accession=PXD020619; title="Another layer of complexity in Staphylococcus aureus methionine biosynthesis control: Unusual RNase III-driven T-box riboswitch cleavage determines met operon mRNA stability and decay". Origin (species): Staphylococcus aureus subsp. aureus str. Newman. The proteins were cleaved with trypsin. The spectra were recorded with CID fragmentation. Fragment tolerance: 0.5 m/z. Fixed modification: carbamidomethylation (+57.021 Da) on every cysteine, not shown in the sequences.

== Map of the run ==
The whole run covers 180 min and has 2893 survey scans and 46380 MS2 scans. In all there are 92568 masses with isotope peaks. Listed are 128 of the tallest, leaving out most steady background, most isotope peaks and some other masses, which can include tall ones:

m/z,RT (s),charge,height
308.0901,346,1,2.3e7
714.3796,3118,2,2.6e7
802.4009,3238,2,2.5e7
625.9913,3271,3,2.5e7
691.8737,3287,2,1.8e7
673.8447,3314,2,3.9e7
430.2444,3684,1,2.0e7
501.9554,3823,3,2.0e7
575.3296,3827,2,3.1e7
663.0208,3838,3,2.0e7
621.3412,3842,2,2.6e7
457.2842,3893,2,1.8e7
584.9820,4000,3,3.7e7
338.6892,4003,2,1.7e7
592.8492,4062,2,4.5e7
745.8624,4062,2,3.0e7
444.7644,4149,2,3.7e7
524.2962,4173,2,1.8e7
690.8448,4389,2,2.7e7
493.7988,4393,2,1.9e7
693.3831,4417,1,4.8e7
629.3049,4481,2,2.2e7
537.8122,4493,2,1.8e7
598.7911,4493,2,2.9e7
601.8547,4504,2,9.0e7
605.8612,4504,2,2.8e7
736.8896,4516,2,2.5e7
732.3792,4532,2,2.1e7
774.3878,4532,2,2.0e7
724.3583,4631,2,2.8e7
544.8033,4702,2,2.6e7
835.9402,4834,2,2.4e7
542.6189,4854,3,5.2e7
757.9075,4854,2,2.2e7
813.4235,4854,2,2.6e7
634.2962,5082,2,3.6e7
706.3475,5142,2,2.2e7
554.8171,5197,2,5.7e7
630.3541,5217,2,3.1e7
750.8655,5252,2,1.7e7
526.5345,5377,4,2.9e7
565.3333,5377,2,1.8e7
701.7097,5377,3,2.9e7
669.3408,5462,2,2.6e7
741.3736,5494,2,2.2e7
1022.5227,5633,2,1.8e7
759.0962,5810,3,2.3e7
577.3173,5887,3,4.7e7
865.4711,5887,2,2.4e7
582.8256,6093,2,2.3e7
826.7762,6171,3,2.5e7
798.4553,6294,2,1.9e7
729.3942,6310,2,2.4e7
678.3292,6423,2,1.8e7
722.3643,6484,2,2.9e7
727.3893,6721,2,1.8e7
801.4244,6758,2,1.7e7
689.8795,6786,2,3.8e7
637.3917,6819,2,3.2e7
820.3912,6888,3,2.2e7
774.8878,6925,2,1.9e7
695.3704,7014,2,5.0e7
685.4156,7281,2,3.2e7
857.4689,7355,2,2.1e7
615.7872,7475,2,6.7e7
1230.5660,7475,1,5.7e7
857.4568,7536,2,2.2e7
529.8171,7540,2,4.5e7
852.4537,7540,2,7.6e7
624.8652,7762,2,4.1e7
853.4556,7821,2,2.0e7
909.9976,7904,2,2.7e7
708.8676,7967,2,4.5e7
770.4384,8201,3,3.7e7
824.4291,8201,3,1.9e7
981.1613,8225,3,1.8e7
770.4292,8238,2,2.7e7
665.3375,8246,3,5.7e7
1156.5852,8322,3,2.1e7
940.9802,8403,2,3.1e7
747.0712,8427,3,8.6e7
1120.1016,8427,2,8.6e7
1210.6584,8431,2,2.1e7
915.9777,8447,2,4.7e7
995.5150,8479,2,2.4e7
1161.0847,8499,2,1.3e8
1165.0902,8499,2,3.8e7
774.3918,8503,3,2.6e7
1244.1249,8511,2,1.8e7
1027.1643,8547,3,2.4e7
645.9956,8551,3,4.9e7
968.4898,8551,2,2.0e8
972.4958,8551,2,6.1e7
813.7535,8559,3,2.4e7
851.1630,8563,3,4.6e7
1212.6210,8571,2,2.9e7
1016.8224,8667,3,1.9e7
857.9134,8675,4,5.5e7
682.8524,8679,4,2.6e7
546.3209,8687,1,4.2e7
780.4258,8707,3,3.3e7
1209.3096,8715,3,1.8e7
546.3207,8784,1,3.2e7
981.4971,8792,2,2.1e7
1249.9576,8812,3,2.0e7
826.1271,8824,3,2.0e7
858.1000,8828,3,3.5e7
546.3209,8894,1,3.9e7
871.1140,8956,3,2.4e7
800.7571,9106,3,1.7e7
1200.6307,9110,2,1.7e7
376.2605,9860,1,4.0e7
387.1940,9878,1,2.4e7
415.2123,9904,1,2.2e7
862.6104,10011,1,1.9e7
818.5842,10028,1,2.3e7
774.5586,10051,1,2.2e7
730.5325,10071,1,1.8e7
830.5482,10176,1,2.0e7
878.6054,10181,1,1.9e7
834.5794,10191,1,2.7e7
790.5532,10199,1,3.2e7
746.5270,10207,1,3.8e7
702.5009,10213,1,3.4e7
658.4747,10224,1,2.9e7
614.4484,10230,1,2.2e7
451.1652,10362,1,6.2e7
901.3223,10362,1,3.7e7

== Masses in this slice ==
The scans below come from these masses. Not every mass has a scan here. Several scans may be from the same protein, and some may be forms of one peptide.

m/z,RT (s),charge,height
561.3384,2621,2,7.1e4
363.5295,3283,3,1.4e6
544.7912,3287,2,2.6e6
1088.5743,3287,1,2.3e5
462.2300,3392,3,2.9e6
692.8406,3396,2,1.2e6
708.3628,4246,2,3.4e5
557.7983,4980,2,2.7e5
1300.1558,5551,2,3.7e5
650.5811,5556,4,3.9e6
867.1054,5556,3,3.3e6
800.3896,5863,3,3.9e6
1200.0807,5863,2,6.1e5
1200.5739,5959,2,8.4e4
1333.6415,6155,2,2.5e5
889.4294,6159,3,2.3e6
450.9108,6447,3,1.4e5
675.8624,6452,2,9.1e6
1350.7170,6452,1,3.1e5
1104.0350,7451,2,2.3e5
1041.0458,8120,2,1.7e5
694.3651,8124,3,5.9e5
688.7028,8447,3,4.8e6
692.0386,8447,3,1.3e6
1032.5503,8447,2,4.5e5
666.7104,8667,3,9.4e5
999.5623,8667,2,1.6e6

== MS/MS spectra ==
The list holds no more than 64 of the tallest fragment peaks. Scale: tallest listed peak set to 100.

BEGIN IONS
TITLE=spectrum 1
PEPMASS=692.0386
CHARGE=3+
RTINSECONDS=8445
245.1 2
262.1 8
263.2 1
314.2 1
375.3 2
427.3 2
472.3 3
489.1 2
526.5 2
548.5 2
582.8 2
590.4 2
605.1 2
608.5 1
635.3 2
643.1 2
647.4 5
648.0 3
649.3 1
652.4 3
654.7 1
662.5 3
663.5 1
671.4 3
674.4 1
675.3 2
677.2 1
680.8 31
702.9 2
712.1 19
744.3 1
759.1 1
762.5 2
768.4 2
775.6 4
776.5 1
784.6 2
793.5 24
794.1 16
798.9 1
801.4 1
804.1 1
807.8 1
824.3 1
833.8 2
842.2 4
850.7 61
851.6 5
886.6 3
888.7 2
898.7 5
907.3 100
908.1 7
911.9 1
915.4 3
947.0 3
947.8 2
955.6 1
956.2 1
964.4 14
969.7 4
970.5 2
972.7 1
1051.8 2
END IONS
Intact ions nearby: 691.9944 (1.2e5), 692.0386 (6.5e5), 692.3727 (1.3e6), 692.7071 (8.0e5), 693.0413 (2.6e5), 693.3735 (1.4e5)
Plausible peptides: {"FNLNYEEIYILNHILR[+10.0083]": "confident"}
Source protein: HTH-type transcriptional regulator SarR (sarR, Q7A2M3)
What each peak is:
548.5  y4
662.5  y5
775.6  y6
888.7  y7
1051.8  y8
526.5  y8²⁺
647.4  y10²⁺
712.1  y11²⁺
793.5  y12²⁺
850.7  y13²⁺
907.3  y14²⁺
964.4  y15²⁺
262.1  b2
375.3  b3
652.4  b5
472.3  b4-NH3
663.5  y5 13C
776.5  y6 13C

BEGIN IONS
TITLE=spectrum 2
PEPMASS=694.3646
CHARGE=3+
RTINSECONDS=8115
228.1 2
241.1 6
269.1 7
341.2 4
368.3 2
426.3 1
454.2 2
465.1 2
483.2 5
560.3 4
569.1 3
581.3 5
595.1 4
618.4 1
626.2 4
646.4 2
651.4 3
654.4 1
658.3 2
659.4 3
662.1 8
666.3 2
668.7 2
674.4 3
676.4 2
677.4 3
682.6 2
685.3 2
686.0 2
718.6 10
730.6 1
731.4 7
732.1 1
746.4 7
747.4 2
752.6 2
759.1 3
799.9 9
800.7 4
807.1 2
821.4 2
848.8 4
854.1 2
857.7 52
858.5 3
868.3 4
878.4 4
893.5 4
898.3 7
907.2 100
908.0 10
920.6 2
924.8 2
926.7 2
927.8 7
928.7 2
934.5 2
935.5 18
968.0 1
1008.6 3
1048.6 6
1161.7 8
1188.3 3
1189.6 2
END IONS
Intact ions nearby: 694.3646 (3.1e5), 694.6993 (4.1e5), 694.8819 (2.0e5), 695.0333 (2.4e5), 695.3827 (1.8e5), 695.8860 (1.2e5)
Plausible peptides: {"[+26.0157]-ELVDYLADKDFSVNVISK": "probable"}
Source protein: Glucose-6-phosphate isomerase (pgi, A6QFH3)
What each peak is:
560.3  y5
659.4  y6
746.4  y7
893.5  y8
1008.6  y9
569.1  y10²⁺
662.1  y12²⁺
718.6  y13²⁺
799.9  y14²⁺
857.7  y15²⁺
907.2  y16²⁺
269.1  b2
483.2  b4
646.4  b5
595.1  b10²⁺
924.8  b16²⁺
241.1  a2
747.4  y7 13C

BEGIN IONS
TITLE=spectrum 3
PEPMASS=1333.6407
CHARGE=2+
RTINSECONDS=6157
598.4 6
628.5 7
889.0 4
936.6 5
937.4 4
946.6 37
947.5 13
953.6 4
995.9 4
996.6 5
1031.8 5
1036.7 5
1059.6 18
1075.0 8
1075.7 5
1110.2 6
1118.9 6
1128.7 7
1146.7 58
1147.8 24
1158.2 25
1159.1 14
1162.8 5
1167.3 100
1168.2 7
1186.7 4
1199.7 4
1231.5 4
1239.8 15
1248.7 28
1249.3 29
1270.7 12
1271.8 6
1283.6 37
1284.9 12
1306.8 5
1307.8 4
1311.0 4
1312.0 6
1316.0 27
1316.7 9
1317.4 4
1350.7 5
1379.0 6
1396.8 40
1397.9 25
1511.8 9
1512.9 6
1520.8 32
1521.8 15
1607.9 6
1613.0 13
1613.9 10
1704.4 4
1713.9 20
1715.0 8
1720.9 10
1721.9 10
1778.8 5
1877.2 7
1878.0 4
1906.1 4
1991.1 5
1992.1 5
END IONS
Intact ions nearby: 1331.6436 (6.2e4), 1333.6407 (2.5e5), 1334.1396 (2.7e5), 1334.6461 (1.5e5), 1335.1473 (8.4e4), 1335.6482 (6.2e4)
Plausible peptides: {"GIYPSSANYTTDLHSLGQYVQEGR[+10.0083]": "confident"}
Source protein: Glucose-6-phosphate isomerase (pgi, A6QFH3)
What each peak is:
598.4  y5
946.6  y8
1059.6  y9
1146.7  y10
1283.6  y11
1396.8  y12
1511.8  y13
1613.0  y14
1713.9  y15
1991.1  y17
1031.8  y18²⁺
1075.0  y19²⁺
1167.3  y21²⁺
1248.7  y22²⁺
953.6  b9
1270.7  b12
1520.8  b14
1607.9  b15
1720.9  b16
1906.1  b18
1128.7  y10-H2O
1158.2  y21-H2O²⁺
1239.8  y22-H2O²⁺
936.6  b9-NH3
1036.7  b10-H2O
947.5  y8 13C
1147.8  y10 13C
1271.8  b12 13C
1397.9  y12 13C
1512.9  y13 13C
1521.8  b14 13C
1613.9  y14 13C
1715.0  y15 13C
1721.9  b16 13C
1992.1  y17 13C

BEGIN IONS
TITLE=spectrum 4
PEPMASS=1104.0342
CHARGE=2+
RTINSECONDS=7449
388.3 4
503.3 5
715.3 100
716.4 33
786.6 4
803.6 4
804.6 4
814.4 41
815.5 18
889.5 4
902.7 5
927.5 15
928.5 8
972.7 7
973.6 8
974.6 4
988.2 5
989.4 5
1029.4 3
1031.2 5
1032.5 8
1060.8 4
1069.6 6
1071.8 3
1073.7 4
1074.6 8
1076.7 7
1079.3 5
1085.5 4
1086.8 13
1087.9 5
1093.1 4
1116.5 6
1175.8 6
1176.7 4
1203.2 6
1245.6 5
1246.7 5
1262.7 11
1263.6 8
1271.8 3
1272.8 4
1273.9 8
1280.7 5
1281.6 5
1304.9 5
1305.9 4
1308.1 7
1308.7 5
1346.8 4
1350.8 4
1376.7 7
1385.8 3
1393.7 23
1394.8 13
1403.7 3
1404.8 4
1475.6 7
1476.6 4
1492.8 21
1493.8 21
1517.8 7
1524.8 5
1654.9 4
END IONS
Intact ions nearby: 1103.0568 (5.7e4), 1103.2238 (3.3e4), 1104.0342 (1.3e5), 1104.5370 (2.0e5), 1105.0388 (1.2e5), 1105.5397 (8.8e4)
Plausible peptides: {"[+26.0157]-QLATNEGYETFIVPDDVGGR": "possible"}
Source protein: Glucose-6-phosphate isomerase (pgi, A6QFH3), if the peptide is right
What each peak is:
388.3  y4
503.3  y5
715.3  y7
814.4  y8
927.5  y9
1074.6  y10
1175.8  y11
1524.8  y14
1032.5  b9
1280.7  b11
1393.7  b12
1492.8  b13
1116.5  b10-NH3
1262.7  b11-H2O
1376.7  b12-NH3
716.4  y7 13C
815.5  y8 13C
928.5  y9 13C
1176.7  y11 13C
1263.6  b11-H2O 13C
1394.8  b12 13C
1493.8  b13 13C

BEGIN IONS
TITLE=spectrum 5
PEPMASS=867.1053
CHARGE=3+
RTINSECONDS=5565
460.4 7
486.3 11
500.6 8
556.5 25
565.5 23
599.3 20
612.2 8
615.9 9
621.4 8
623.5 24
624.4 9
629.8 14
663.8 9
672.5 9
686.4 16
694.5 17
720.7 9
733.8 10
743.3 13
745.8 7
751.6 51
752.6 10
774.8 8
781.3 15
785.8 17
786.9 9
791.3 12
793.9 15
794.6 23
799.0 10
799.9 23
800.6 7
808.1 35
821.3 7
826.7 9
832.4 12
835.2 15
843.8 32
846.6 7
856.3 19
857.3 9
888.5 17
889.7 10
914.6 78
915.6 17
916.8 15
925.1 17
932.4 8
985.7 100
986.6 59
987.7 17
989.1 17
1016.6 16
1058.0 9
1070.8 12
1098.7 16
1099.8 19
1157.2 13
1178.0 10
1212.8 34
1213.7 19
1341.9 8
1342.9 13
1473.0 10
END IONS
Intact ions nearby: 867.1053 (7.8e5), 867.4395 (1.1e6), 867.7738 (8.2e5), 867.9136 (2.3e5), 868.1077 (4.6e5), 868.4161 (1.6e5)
Plausible peptides: {"AREELSSDKLEENIAYQYATIR": "confident"}
Source protein: Glucose-6-phosphate isomerase (pgi, A6QFH3)
What each peak is:
460.4  y4
623.5  y5
914.6  y7
985.7  y8
1098.7  y9
1212.8  y10
1341.9  y11
486.3  b4
599.3  b5
686.4  b6
888.5  b8
1016.6  b9
629.8  b11²⁺
694.5  b12²⁺
808.1  b14²⁺
925.1  b16²⁺
989.1  b17²⁺
1070.8  b18²⁺
799.0  b14-H2O²⁺
751.6  y6 or b13²⁺
843.8  b15²⁺ or y21³⁺
624.4  y5 13C
889.7  b8 13C
915.6  y7 13C
986.6  y8 13C
1213.7  y10 13C

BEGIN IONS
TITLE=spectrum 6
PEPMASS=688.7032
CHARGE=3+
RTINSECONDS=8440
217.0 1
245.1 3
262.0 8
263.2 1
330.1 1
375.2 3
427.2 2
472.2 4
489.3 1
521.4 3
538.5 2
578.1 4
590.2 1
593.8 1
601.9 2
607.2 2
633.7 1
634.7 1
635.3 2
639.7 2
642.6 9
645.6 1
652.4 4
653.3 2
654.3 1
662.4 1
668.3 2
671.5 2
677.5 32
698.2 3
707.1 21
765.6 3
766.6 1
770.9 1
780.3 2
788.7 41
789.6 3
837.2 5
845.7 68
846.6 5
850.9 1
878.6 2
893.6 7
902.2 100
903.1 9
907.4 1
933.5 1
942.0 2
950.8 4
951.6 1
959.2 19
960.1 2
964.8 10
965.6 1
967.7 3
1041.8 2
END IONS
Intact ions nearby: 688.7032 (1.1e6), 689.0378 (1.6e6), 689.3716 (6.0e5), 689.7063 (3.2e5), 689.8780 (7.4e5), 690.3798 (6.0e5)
Compared with scan 1, this peptide measures about 10.01 Da lighter. The peaks in common include that scan's b2 and b3. Shifted by that mass, divided by the ion's charge: scan 1's y6 to 765.6, y10²⁺ to 642.6, y12²⁺ to 788.7, y13²⁺ to 845.7, y14²⁺ to 902.2.
Plausible peptides: {"FNLNYEEIYILNHILR": "confident"}
Source protein: HTH-type transcriptional regulator SarR (sarR, Q7A2M3)
What each peak is:
765.6  y6
578.1  y9²⁺
642.6  y10²⁺
788.7  y12²⁺
845.7  y13²⁺
902.2  y14²⁺
601.9  y14³⁺
959.2  y15²⁺
262.0  b2
375.2  b3
472.2  b4-NH3
707.1  y11²⁺ or b11²⁺
766.6  y6 13C

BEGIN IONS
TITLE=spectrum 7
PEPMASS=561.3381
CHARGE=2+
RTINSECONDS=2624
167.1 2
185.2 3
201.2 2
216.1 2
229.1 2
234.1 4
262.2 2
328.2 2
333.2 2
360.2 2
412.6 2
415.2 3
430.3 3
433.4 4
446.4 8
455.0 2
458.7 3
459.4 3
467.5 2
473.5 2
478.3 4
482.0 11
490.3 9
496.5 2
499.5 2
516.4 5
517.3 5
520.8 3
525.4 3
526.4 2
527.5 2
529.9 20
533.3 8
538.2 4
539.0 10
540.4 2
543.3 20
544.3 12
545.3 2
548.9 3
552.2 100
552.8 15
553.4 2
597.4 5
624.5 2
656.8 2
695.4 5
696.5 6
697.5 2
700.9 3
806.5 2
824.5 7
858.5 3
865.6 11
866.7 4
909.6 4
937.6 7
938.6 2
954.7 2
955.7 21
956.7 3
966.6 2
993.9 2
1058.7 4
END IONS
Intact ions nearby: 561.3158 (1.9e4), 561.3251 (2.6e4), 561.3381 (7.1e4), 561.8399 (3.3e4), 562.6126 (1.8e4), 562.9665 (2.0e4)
Plausible peptides: {"R[+10.0083]PYAVVQLR[+10.0083]": "confident"}
Source protein: Methylenetetrahydrofolate--tRNA-(uracil-5-)-methyltransferase TrmFO (trmFO, A6QGF1)
What each peak is:
185.2  y1
525.4  y4
624.5  y5
858.5  y7
955.7  y8
478.3  y8²⁺
597.4  b5
696.5  b6
824.5  b7
937.6  b8
806.5  b7-H2O
909.6  a8
552.2  precursor-H2O²⁺
697.5  b6 13C
956.7  y8 13C

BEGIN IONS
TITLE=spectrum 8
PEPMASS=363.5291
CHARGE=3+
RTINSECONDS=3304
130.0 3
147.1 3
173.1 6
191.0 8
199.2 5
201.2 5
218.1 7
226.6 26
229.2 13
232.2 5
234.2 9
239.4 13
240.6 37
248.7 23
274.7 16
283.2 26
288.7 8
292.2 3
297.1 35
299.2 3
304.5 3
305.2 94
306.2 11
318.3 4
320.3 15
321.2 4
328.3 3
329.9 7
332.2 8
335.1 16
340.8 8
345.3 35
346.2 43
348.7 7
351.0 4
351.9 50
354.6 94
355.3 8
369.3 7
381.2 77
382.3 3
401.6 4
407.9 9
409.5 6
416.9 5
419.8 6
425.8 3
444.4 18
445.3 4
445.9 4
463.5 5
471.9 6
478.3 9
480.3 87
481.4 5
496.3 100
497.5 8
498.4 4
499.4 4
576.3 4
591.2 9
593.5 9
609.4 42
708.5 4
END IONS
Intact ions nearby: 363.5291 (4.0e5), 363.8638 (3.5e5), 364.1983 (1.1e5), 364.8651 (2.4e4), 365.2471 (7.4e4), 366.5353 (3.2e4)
Plausible peptides: {"THIQLDFSK": "confident"}
Source protein: Glucose-6-phosphate isomerase (pgi, A6QFH3)
What each peak is:
147.1  y1
234.2  y2
381.2  y3
191.0  y3²⁺
496.3  y4
248.7  y4²⁺
609.4  y5
305.2  y5²⁺
369.3  y6²⁺
425.8  y7²⁺
480.3  b4
240.6  b4²⁺
593.5  b5
297.1  b5²⁺
708.5  b6
354.6  b6²⁺
471.9  b8²⁺
382.3  y3 13C
481.4  b4 13C

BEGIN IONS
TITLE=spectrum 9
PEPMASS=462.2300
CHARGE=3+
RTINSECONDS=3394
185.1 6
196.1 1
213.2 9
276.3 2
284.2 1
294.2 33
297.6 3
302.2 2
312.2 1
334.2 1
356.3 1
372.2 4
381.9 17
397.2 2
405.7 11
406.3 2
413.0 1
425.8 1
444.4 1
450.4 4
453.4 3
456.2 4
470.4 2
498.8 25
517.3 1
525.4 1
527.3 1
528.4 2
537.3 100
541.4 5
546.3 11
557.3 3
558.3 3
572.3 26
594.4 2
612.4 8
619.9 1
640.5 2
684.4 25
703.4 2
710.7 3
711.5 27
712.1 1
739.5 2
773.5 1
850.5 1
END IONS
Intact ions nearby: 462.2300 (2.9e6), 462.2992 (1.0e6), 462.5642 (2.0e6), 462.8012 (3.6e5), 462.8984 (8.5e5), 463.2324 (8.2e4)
Plausible peptides: {"QLFGESEGKDFK": "confident"}
Source protein: Glucose-6-phosphate isomerase (pgi, A6QFH3)
What each peak is:
294.2  y2
537.3  y4
594.4  y5
297.6  y5²⁺
405.7  y7²⁺
498.8  y9²⁺
572.3  y10²⁺
381.9  y10³⁺
546.3  b10²⁺
276.3  y2-H2O
372.2  b3-NH3
557.3  b5-H2O

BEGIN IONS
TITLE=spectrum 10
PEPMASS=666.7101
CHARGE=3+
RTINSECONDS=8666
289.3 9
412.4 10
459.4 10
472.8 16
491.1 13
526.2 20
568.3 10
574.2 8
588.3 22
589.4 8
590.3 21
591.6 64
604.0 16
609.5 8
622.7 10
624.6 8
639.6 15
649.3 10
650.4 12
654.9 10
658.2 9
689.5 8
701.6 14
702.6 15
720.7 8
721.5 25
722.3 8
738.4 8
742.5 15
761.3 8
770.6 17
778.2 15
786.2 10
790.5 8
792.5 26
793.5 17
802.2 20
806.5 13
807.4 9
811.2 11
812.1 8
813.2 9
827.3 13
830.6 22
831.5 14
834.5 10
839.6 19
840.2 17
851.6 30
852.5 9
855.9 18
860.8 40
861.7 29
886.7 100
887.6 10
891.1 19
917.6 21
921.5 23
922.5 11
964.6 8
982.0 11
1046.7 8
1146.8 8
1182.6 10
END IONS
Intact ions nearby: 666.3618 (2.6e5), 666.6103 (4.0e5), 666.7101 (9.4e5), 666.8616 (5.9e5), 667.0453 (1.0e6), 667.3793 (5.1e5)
Plausible peptides: {"LLPIATAGINIEAMMIGAAK": "probable"}
Source protein: Glucose-6-phosphate isomerase (pgi, A6QFH3)
What each peak is:
289.3  y3
459.4  y5
590.3  y6
721.5  y7
792.5  y8
921.5  y9
886.7  y18²⁺
609.5  b6
964.6  b10
604.0  b12²⁺
639.6  b13²⁺
770.6  b15²⁺
827.3  b16²⁺
855.9  b17²⁺
891.1  b18²⁺
591.6  b6-H2O
761.3  b15-H2O²⁺
722.3  y7 13C
922.5  y9 13C

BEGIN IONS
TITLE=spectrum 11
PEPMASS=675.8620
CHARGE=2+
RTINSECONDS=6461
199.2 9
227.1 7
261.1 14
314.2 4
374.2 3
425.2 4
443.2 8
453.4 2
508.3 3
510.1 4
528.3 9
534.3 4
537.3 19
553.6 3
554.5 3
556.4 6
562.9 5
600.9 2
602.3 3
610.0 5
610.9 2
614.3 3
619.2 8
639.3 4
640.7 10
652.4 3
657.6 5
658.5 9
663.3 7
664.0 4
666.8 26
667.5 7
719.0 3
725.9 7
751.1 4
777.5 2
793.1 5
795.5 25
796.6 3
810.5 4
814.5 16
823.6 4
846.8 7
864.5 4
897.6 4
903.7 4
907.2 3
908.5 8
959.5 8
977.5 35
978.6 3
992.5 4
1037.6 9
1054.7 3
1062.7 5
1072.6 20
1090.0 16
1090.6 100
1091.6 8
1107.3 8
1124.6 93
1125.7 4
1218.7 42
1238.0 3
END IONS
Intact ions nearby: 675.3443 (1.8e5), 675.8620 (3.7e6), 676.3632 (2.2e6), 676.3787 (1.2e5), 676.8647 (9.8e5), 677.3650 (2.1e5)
Plausible peptides: {"LISELEEYIKN": "confident"}
Source protein: HTH-type transcriptional regulator SarR (sarR, Q7A2M3)
What each peak is:
261.1  y2
374.2  y3
537.3  y4
795.5  y6
908.5  y7
1037.6  y8
1124.6  y9
562.9  y9²⁺
619.2  y10²⁺
227.1  b2
314.2  b3
443.2  b4
556.4  b5
814.5  b7
977.5  b8
1090.6  b9
1218.7  b10
777.5  y6-H2O
425.2  b4-H2O
959.5  b8-H2O
1072.6  b9-H2O
199.2  a2
528.3  a5
666.8  precursor-H2O²⁺
978.6  b8 13C
1091.6  b9 13C
1125.7  y9 13C

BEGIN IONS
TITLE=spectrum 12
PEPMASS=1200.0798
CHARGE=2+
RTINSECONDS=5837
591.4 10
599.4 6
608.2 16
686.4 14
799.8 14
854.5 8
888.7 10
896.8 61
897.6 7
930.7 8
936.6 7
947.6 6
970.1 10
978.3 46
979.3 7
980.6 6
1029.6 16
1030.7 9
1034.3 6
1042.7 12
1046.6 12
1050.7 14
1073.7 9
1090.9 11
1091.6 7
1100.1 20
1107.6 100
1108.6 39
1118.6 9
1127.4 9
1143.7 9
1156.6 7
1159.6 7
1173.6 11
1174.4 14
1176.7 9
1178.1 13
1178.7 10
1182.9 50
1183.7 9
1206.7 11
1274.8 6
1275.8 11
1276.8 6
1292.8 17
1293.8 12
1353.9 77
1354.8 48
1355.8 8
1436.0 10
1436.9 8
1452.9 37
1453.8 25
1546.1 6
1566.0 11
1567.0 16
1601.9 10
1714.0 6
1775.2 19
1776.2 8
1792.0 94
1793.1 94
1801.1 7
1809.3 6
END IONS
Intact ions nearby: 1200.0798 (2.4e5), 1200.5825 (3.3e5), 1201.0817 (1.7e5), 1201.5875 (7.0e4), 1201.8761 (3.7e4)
Plausible peptides: {"NSNEYPEIVFVGNHLSSTYTK": "confident"}
Source protein: Glucose-6-phosphate isomerase (pgi, A6QFH3)
What each peak is:
599.4  y5
686.4  y6
936.6  y8
1050.7  y9
1107.6  y10
1206.7  y11
1353.9  y12
1452.9  y13
1566.0  y14
1792.0  y16
896.8  y16²⁺
978.3  y17²⁺
1042.7  y18²⁺
608.2  b5
947.6  b8
1046.6  b9
1292.8  b11
1714.0  b15
1801.1  b16
1127.4  b20²⁺
591.4  b5-NH3
930.7  b8-NH3
1029.6  b9-NH3
1176.7  b10-NH3
1274.8  b11-H2O
1275.8  b11-NH3
1030.7  b9-NH3 13C
1108.6  y10 13C
1276.8  b11-NH3 13C
1293.8  b11 13C
1354.8  y12 13C
1453.8  y13 13C
1793.1  y16 13C

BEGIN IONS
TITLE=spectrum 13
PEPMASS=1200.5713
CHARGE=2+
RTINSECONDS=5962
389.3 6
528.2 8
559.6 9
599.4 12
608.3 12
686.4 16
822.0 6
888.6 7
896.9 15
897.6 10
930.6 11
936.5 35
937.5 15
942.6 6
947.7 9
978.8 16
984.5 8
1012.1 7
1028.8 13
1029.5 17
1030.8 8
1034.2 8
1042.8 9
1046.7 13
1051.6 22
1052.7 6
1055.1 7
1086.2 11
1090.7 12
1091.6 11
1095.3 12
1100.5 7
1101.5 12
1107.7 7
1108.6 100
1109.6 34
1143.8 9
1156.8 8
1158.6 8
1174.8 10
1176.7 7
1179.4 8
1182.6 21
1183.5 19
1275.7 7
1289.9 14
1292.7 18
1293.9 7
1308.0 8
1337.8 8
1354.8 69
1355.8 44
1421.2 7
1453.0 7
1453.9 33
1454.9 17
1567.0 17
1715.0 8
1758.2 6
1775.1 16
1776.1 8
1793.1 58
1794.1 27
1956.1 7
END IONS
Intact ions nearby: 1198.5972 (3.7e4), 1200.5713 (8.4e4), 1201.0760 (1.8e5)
Compared with scan 12, the neutral mass is about 0.98 Da heavier. Recurring here: that scan's b5, b8, b9, b11, y5, y6 and y8.
Plausible peptides: {"NSNEYPEIVFVGN[+0.9840]HLSSTYTK": "probable"}
Source protein: Glucose-6-phosphate isomerase (pgi, A6QFH3)
What each peak is:
599.4  y5
686.4  y6
936.5  y8
1051.6  y9
1108.6  y10
1354.8  y12
1453.9  y13
1567.0  y14
1793.1  y16
1956.1  y17
978.8  y17²⁺
1143.8  y20²⁺
608.3  b5
947.7  b8
1046.7  b9
1292.7  b11
1715.0  b15
1090.7  y10-H2O
1337.8  y12-NH3
1775.1  y16-H2O
1034.2  y18-H2O²⁺
930.6  b8-NH3
1029.5  b9-NH3
1176.7  b10-NH3
1275.7  b11-NH3
937.5  y8 13C
1052.7  y9 13C
1109.6  y10 13C
1293.9  b11 13C
1355.8  y12 13C
1454.9  y13 13C
1776.1  y16-H2O 13C
1794.1  y16 13C

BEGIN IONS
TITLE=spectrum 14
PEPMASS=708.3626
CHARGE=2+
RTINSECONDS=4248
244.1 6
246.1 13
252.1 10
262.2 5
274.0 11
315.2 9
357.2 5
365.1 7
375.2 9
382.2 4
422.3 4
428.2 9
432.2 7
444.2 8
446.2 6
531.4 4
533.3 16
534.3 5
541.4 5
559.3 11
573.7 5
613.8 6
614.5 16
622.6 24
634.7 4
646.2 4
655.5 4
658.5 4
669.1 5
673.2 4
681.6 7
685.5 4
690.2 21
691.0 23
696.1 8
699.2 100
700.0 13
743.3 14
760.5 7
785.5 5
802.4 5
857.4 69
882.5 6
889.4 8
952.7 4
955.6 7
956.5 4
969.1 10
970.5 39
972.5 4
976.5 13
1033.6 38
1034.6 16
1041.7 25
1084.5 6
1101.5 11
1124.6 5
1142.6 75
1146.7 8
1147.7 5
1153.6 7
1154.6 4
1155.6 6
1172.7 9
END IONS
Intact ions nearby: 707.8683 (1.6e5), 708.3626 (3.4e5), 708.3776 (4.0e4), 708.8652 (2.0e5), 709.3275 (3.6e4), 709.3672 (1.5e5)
Plausible peptides: {"CITALNEGLEAPK": "confident"}
Source protein: Aminotransferase (NWMN_0919, A0A0H3K7A7)
What each peak is:
244.1  y2
315.2  y3
444.2  y4
614.5  y6
743.3  y7
857.4  y8
970.5  y9
1041.7  y10
1142.6  y11
274.0  b2
375.2  b3
446.2  b4
559.3  b5
673.2  b6
802.4  b7
972.5  b9
1101.5  b10
1172.7  b11
1124.6  y11-H2O
357.2  b3-H2O
428.2  b4-H2O
541.4  b5-H2O
655.5  b6-H2O
785.5  b7-NH3
955.6  b9-NH3
1084.5  b10-NH3
1155.6  b11-NH3
246.1  a2
531.4  a5
699.2  precursor-H2O²⁺
956.5  b9-NH3 13C

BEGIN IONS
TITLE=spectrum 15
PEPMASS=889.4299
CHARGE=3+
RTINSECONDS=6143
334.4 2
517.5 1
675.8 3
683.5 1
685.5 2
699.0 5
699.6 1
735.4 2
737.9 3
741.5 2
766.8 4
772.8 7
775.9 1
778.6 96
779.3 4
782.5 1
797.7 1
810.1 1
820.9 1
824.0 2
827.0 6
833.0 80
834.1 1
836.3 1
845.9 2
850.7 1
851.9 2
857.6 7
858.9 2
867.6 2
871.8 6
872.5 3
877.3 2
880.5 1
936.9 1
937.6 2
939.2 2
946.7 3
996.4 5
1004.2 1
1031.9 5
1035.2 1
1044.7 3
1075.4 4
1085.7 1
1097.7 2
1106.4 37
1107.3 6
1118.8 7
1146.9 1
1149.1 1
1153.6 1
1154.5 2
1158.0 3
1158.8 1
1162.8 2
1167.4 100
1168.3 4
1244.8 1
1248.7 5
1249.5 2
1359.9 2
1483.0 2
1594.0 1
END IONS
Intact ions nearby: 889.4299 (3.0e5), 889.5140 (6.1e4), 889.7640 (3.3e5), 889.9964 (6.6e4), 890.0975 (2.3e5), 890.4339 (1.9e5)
The same neutral mass as scan 3, in a different charge state and at about the same time. Recurring here: scan 3's y8, y18²⁺, y21²⁺ and y22²⁺.
Plausible peptides: {"GIYPSSANYTTDLHSLGQYVQEGR[+10.0083]": "confident"}
Source protein: Glucose-6-phosphate isomerase (pgi, A6QFH3)
What each peak is:
946.7  y8
699.0  y12²⁺
857.6  y15²⁺
939.2  y16²⁺
1031.9  y18²⁺
1118.8  y20²⁺
1167.4  y21²⁺
778.6  y21³⁺
1248.7  y22²⁺
833.0  y22³⁺
872.5  y7-NH3
1158.0  y21-H2O²⁺

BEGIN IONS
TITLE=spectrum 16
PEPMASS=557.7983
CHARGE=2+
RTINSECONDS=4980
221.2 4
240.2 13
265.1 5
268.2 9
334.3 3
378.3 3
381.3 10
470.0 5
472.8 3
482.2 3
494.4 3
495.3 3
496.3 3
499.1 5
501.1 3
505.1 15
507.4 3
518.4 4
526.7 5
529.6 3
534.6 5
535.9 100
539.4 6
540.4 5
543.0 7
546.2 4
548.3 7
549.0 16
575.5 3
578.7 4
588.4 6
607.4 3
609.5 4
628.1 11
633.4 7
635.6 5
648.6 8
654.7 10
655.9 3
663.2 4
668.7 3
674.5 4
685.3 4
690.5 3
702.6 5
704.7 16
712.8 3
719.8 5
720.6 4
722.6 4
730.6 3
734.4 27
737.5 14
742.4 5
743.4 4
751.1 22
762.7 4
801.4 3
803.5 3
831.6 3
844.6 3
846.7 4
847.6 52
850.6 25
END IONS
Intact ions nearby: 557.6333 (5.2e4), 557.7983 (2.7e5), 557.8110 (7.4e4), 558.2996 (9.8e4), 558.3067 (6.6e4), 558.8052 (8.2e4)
Relative to scan 8, the neutral mass is about 26.02 Da heavier. The peaks in common include that scan's y3 and y4. Shifted by that mass: scan 8's b6 to 734.4.
Plausible peptides: {"[+26.0157]-THIQLDFSK": "probable"}
Source protein: Glucose-6-phosphate isomerase (pgi, A6QFH3)
What each peak is:
381.3  y3
496.3  y4
737.5  y6
850.6  y7
265.1  b2
378.3  b3
734.4  b6
549.0  precursor-H2O²⁺

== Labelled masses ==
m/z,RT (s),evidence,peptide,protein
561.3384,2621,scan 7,R[+10.0083]PYAVVQLR[+10.0083],trmFO
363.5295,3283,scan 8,THIQLDFSK,pgi
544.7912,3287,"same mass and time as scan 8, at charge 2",THIQLDFSK,pgi
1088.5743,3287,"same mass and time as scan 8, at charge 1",THIQLDFSK,pgi
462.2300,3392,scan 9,QLFGESEGKDFK,pgi
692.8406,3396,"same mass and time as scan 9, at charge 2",QLFGESEGKDFK,pgi
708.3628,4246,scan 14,CITALNEGLEAPK,Aminotransferase (A0A0H3K7A7)
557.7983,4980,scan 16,[+26.0157]-THIQLDFSK,pgi
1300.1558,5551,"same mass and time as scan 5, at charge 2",AREELSSDKLEENIAYQYATIR,pgi
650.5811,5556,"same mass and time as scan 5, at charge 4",AREELSSDKLEENIAYQYATIR,pgi
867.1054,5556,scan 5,AREELSSDKLEENIAYQYATIR,pgi
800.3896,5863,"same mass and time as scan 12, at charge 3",NSNEYPEIVFVGNHLSSTYTK,pgi
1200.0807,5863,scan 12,NSNEYPEIVFVGNHLSSTYTK,pgi
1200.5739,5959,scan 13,NSNEYPEIVFVGN[+0.9840]HLSSTYTK,pgi
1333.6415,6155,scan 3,GIYPSSANYTTDLHSLGQYVQEGR[+10.0083],pgi
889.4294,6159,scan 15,GIYPSSANYTTDLHSLGQYVQEGR[+10.0083],pgi
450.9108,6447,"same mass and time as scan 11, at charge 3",LISELEEYIKN,sarR
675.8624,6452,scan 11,LISELEEYIKN,sarR
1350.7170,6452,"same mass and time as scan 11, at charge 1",LISELEEYIKN,sarR
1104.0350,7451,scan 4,[+26.0157]-QLATNEGYETFIVPDDVGGR (only a guess),"pgi, if the peptide is right"
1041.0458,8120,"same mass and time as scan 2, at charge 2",[+26.0157]-ELVDYLADKDFSVNVISK,pgi
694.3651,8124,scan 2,[+26.0157]-ELVDYLADKDFSVNVISK,pgi
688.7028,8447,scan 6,FNLNYEEIYILNHILR,sarR
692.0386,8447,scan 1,FNLNYEEIYILNHILR[+10.0083],sarR
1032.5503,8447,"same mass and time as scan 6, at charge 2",FNLNYEEIYILNHILR,sarR
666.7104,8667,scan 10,LLPIATAGINIEAMMIGAAK,pgi
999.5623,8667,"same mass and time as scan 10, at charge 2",LLPIATAGINIEAMMIGAAK,pgi

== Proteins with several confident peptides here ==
- Scans 1, 6 and 11: 2 peptides of HTH-type transcriptional regulator SarR (sarR, Q7A2M3). These scans cover residues 28-43 and 105-115 of its 115 residues.
- Scans 2, 3, 5, 8, 9, 10, 12, 13, 15 and 16: 7 peptides of Glucose-6-phosphate isomerase (pgi, A6QFH3). These scans cover residues 2-10, 101-139, 211-252 and 281-316 of its 443 residues. Scan 4 may belong here too.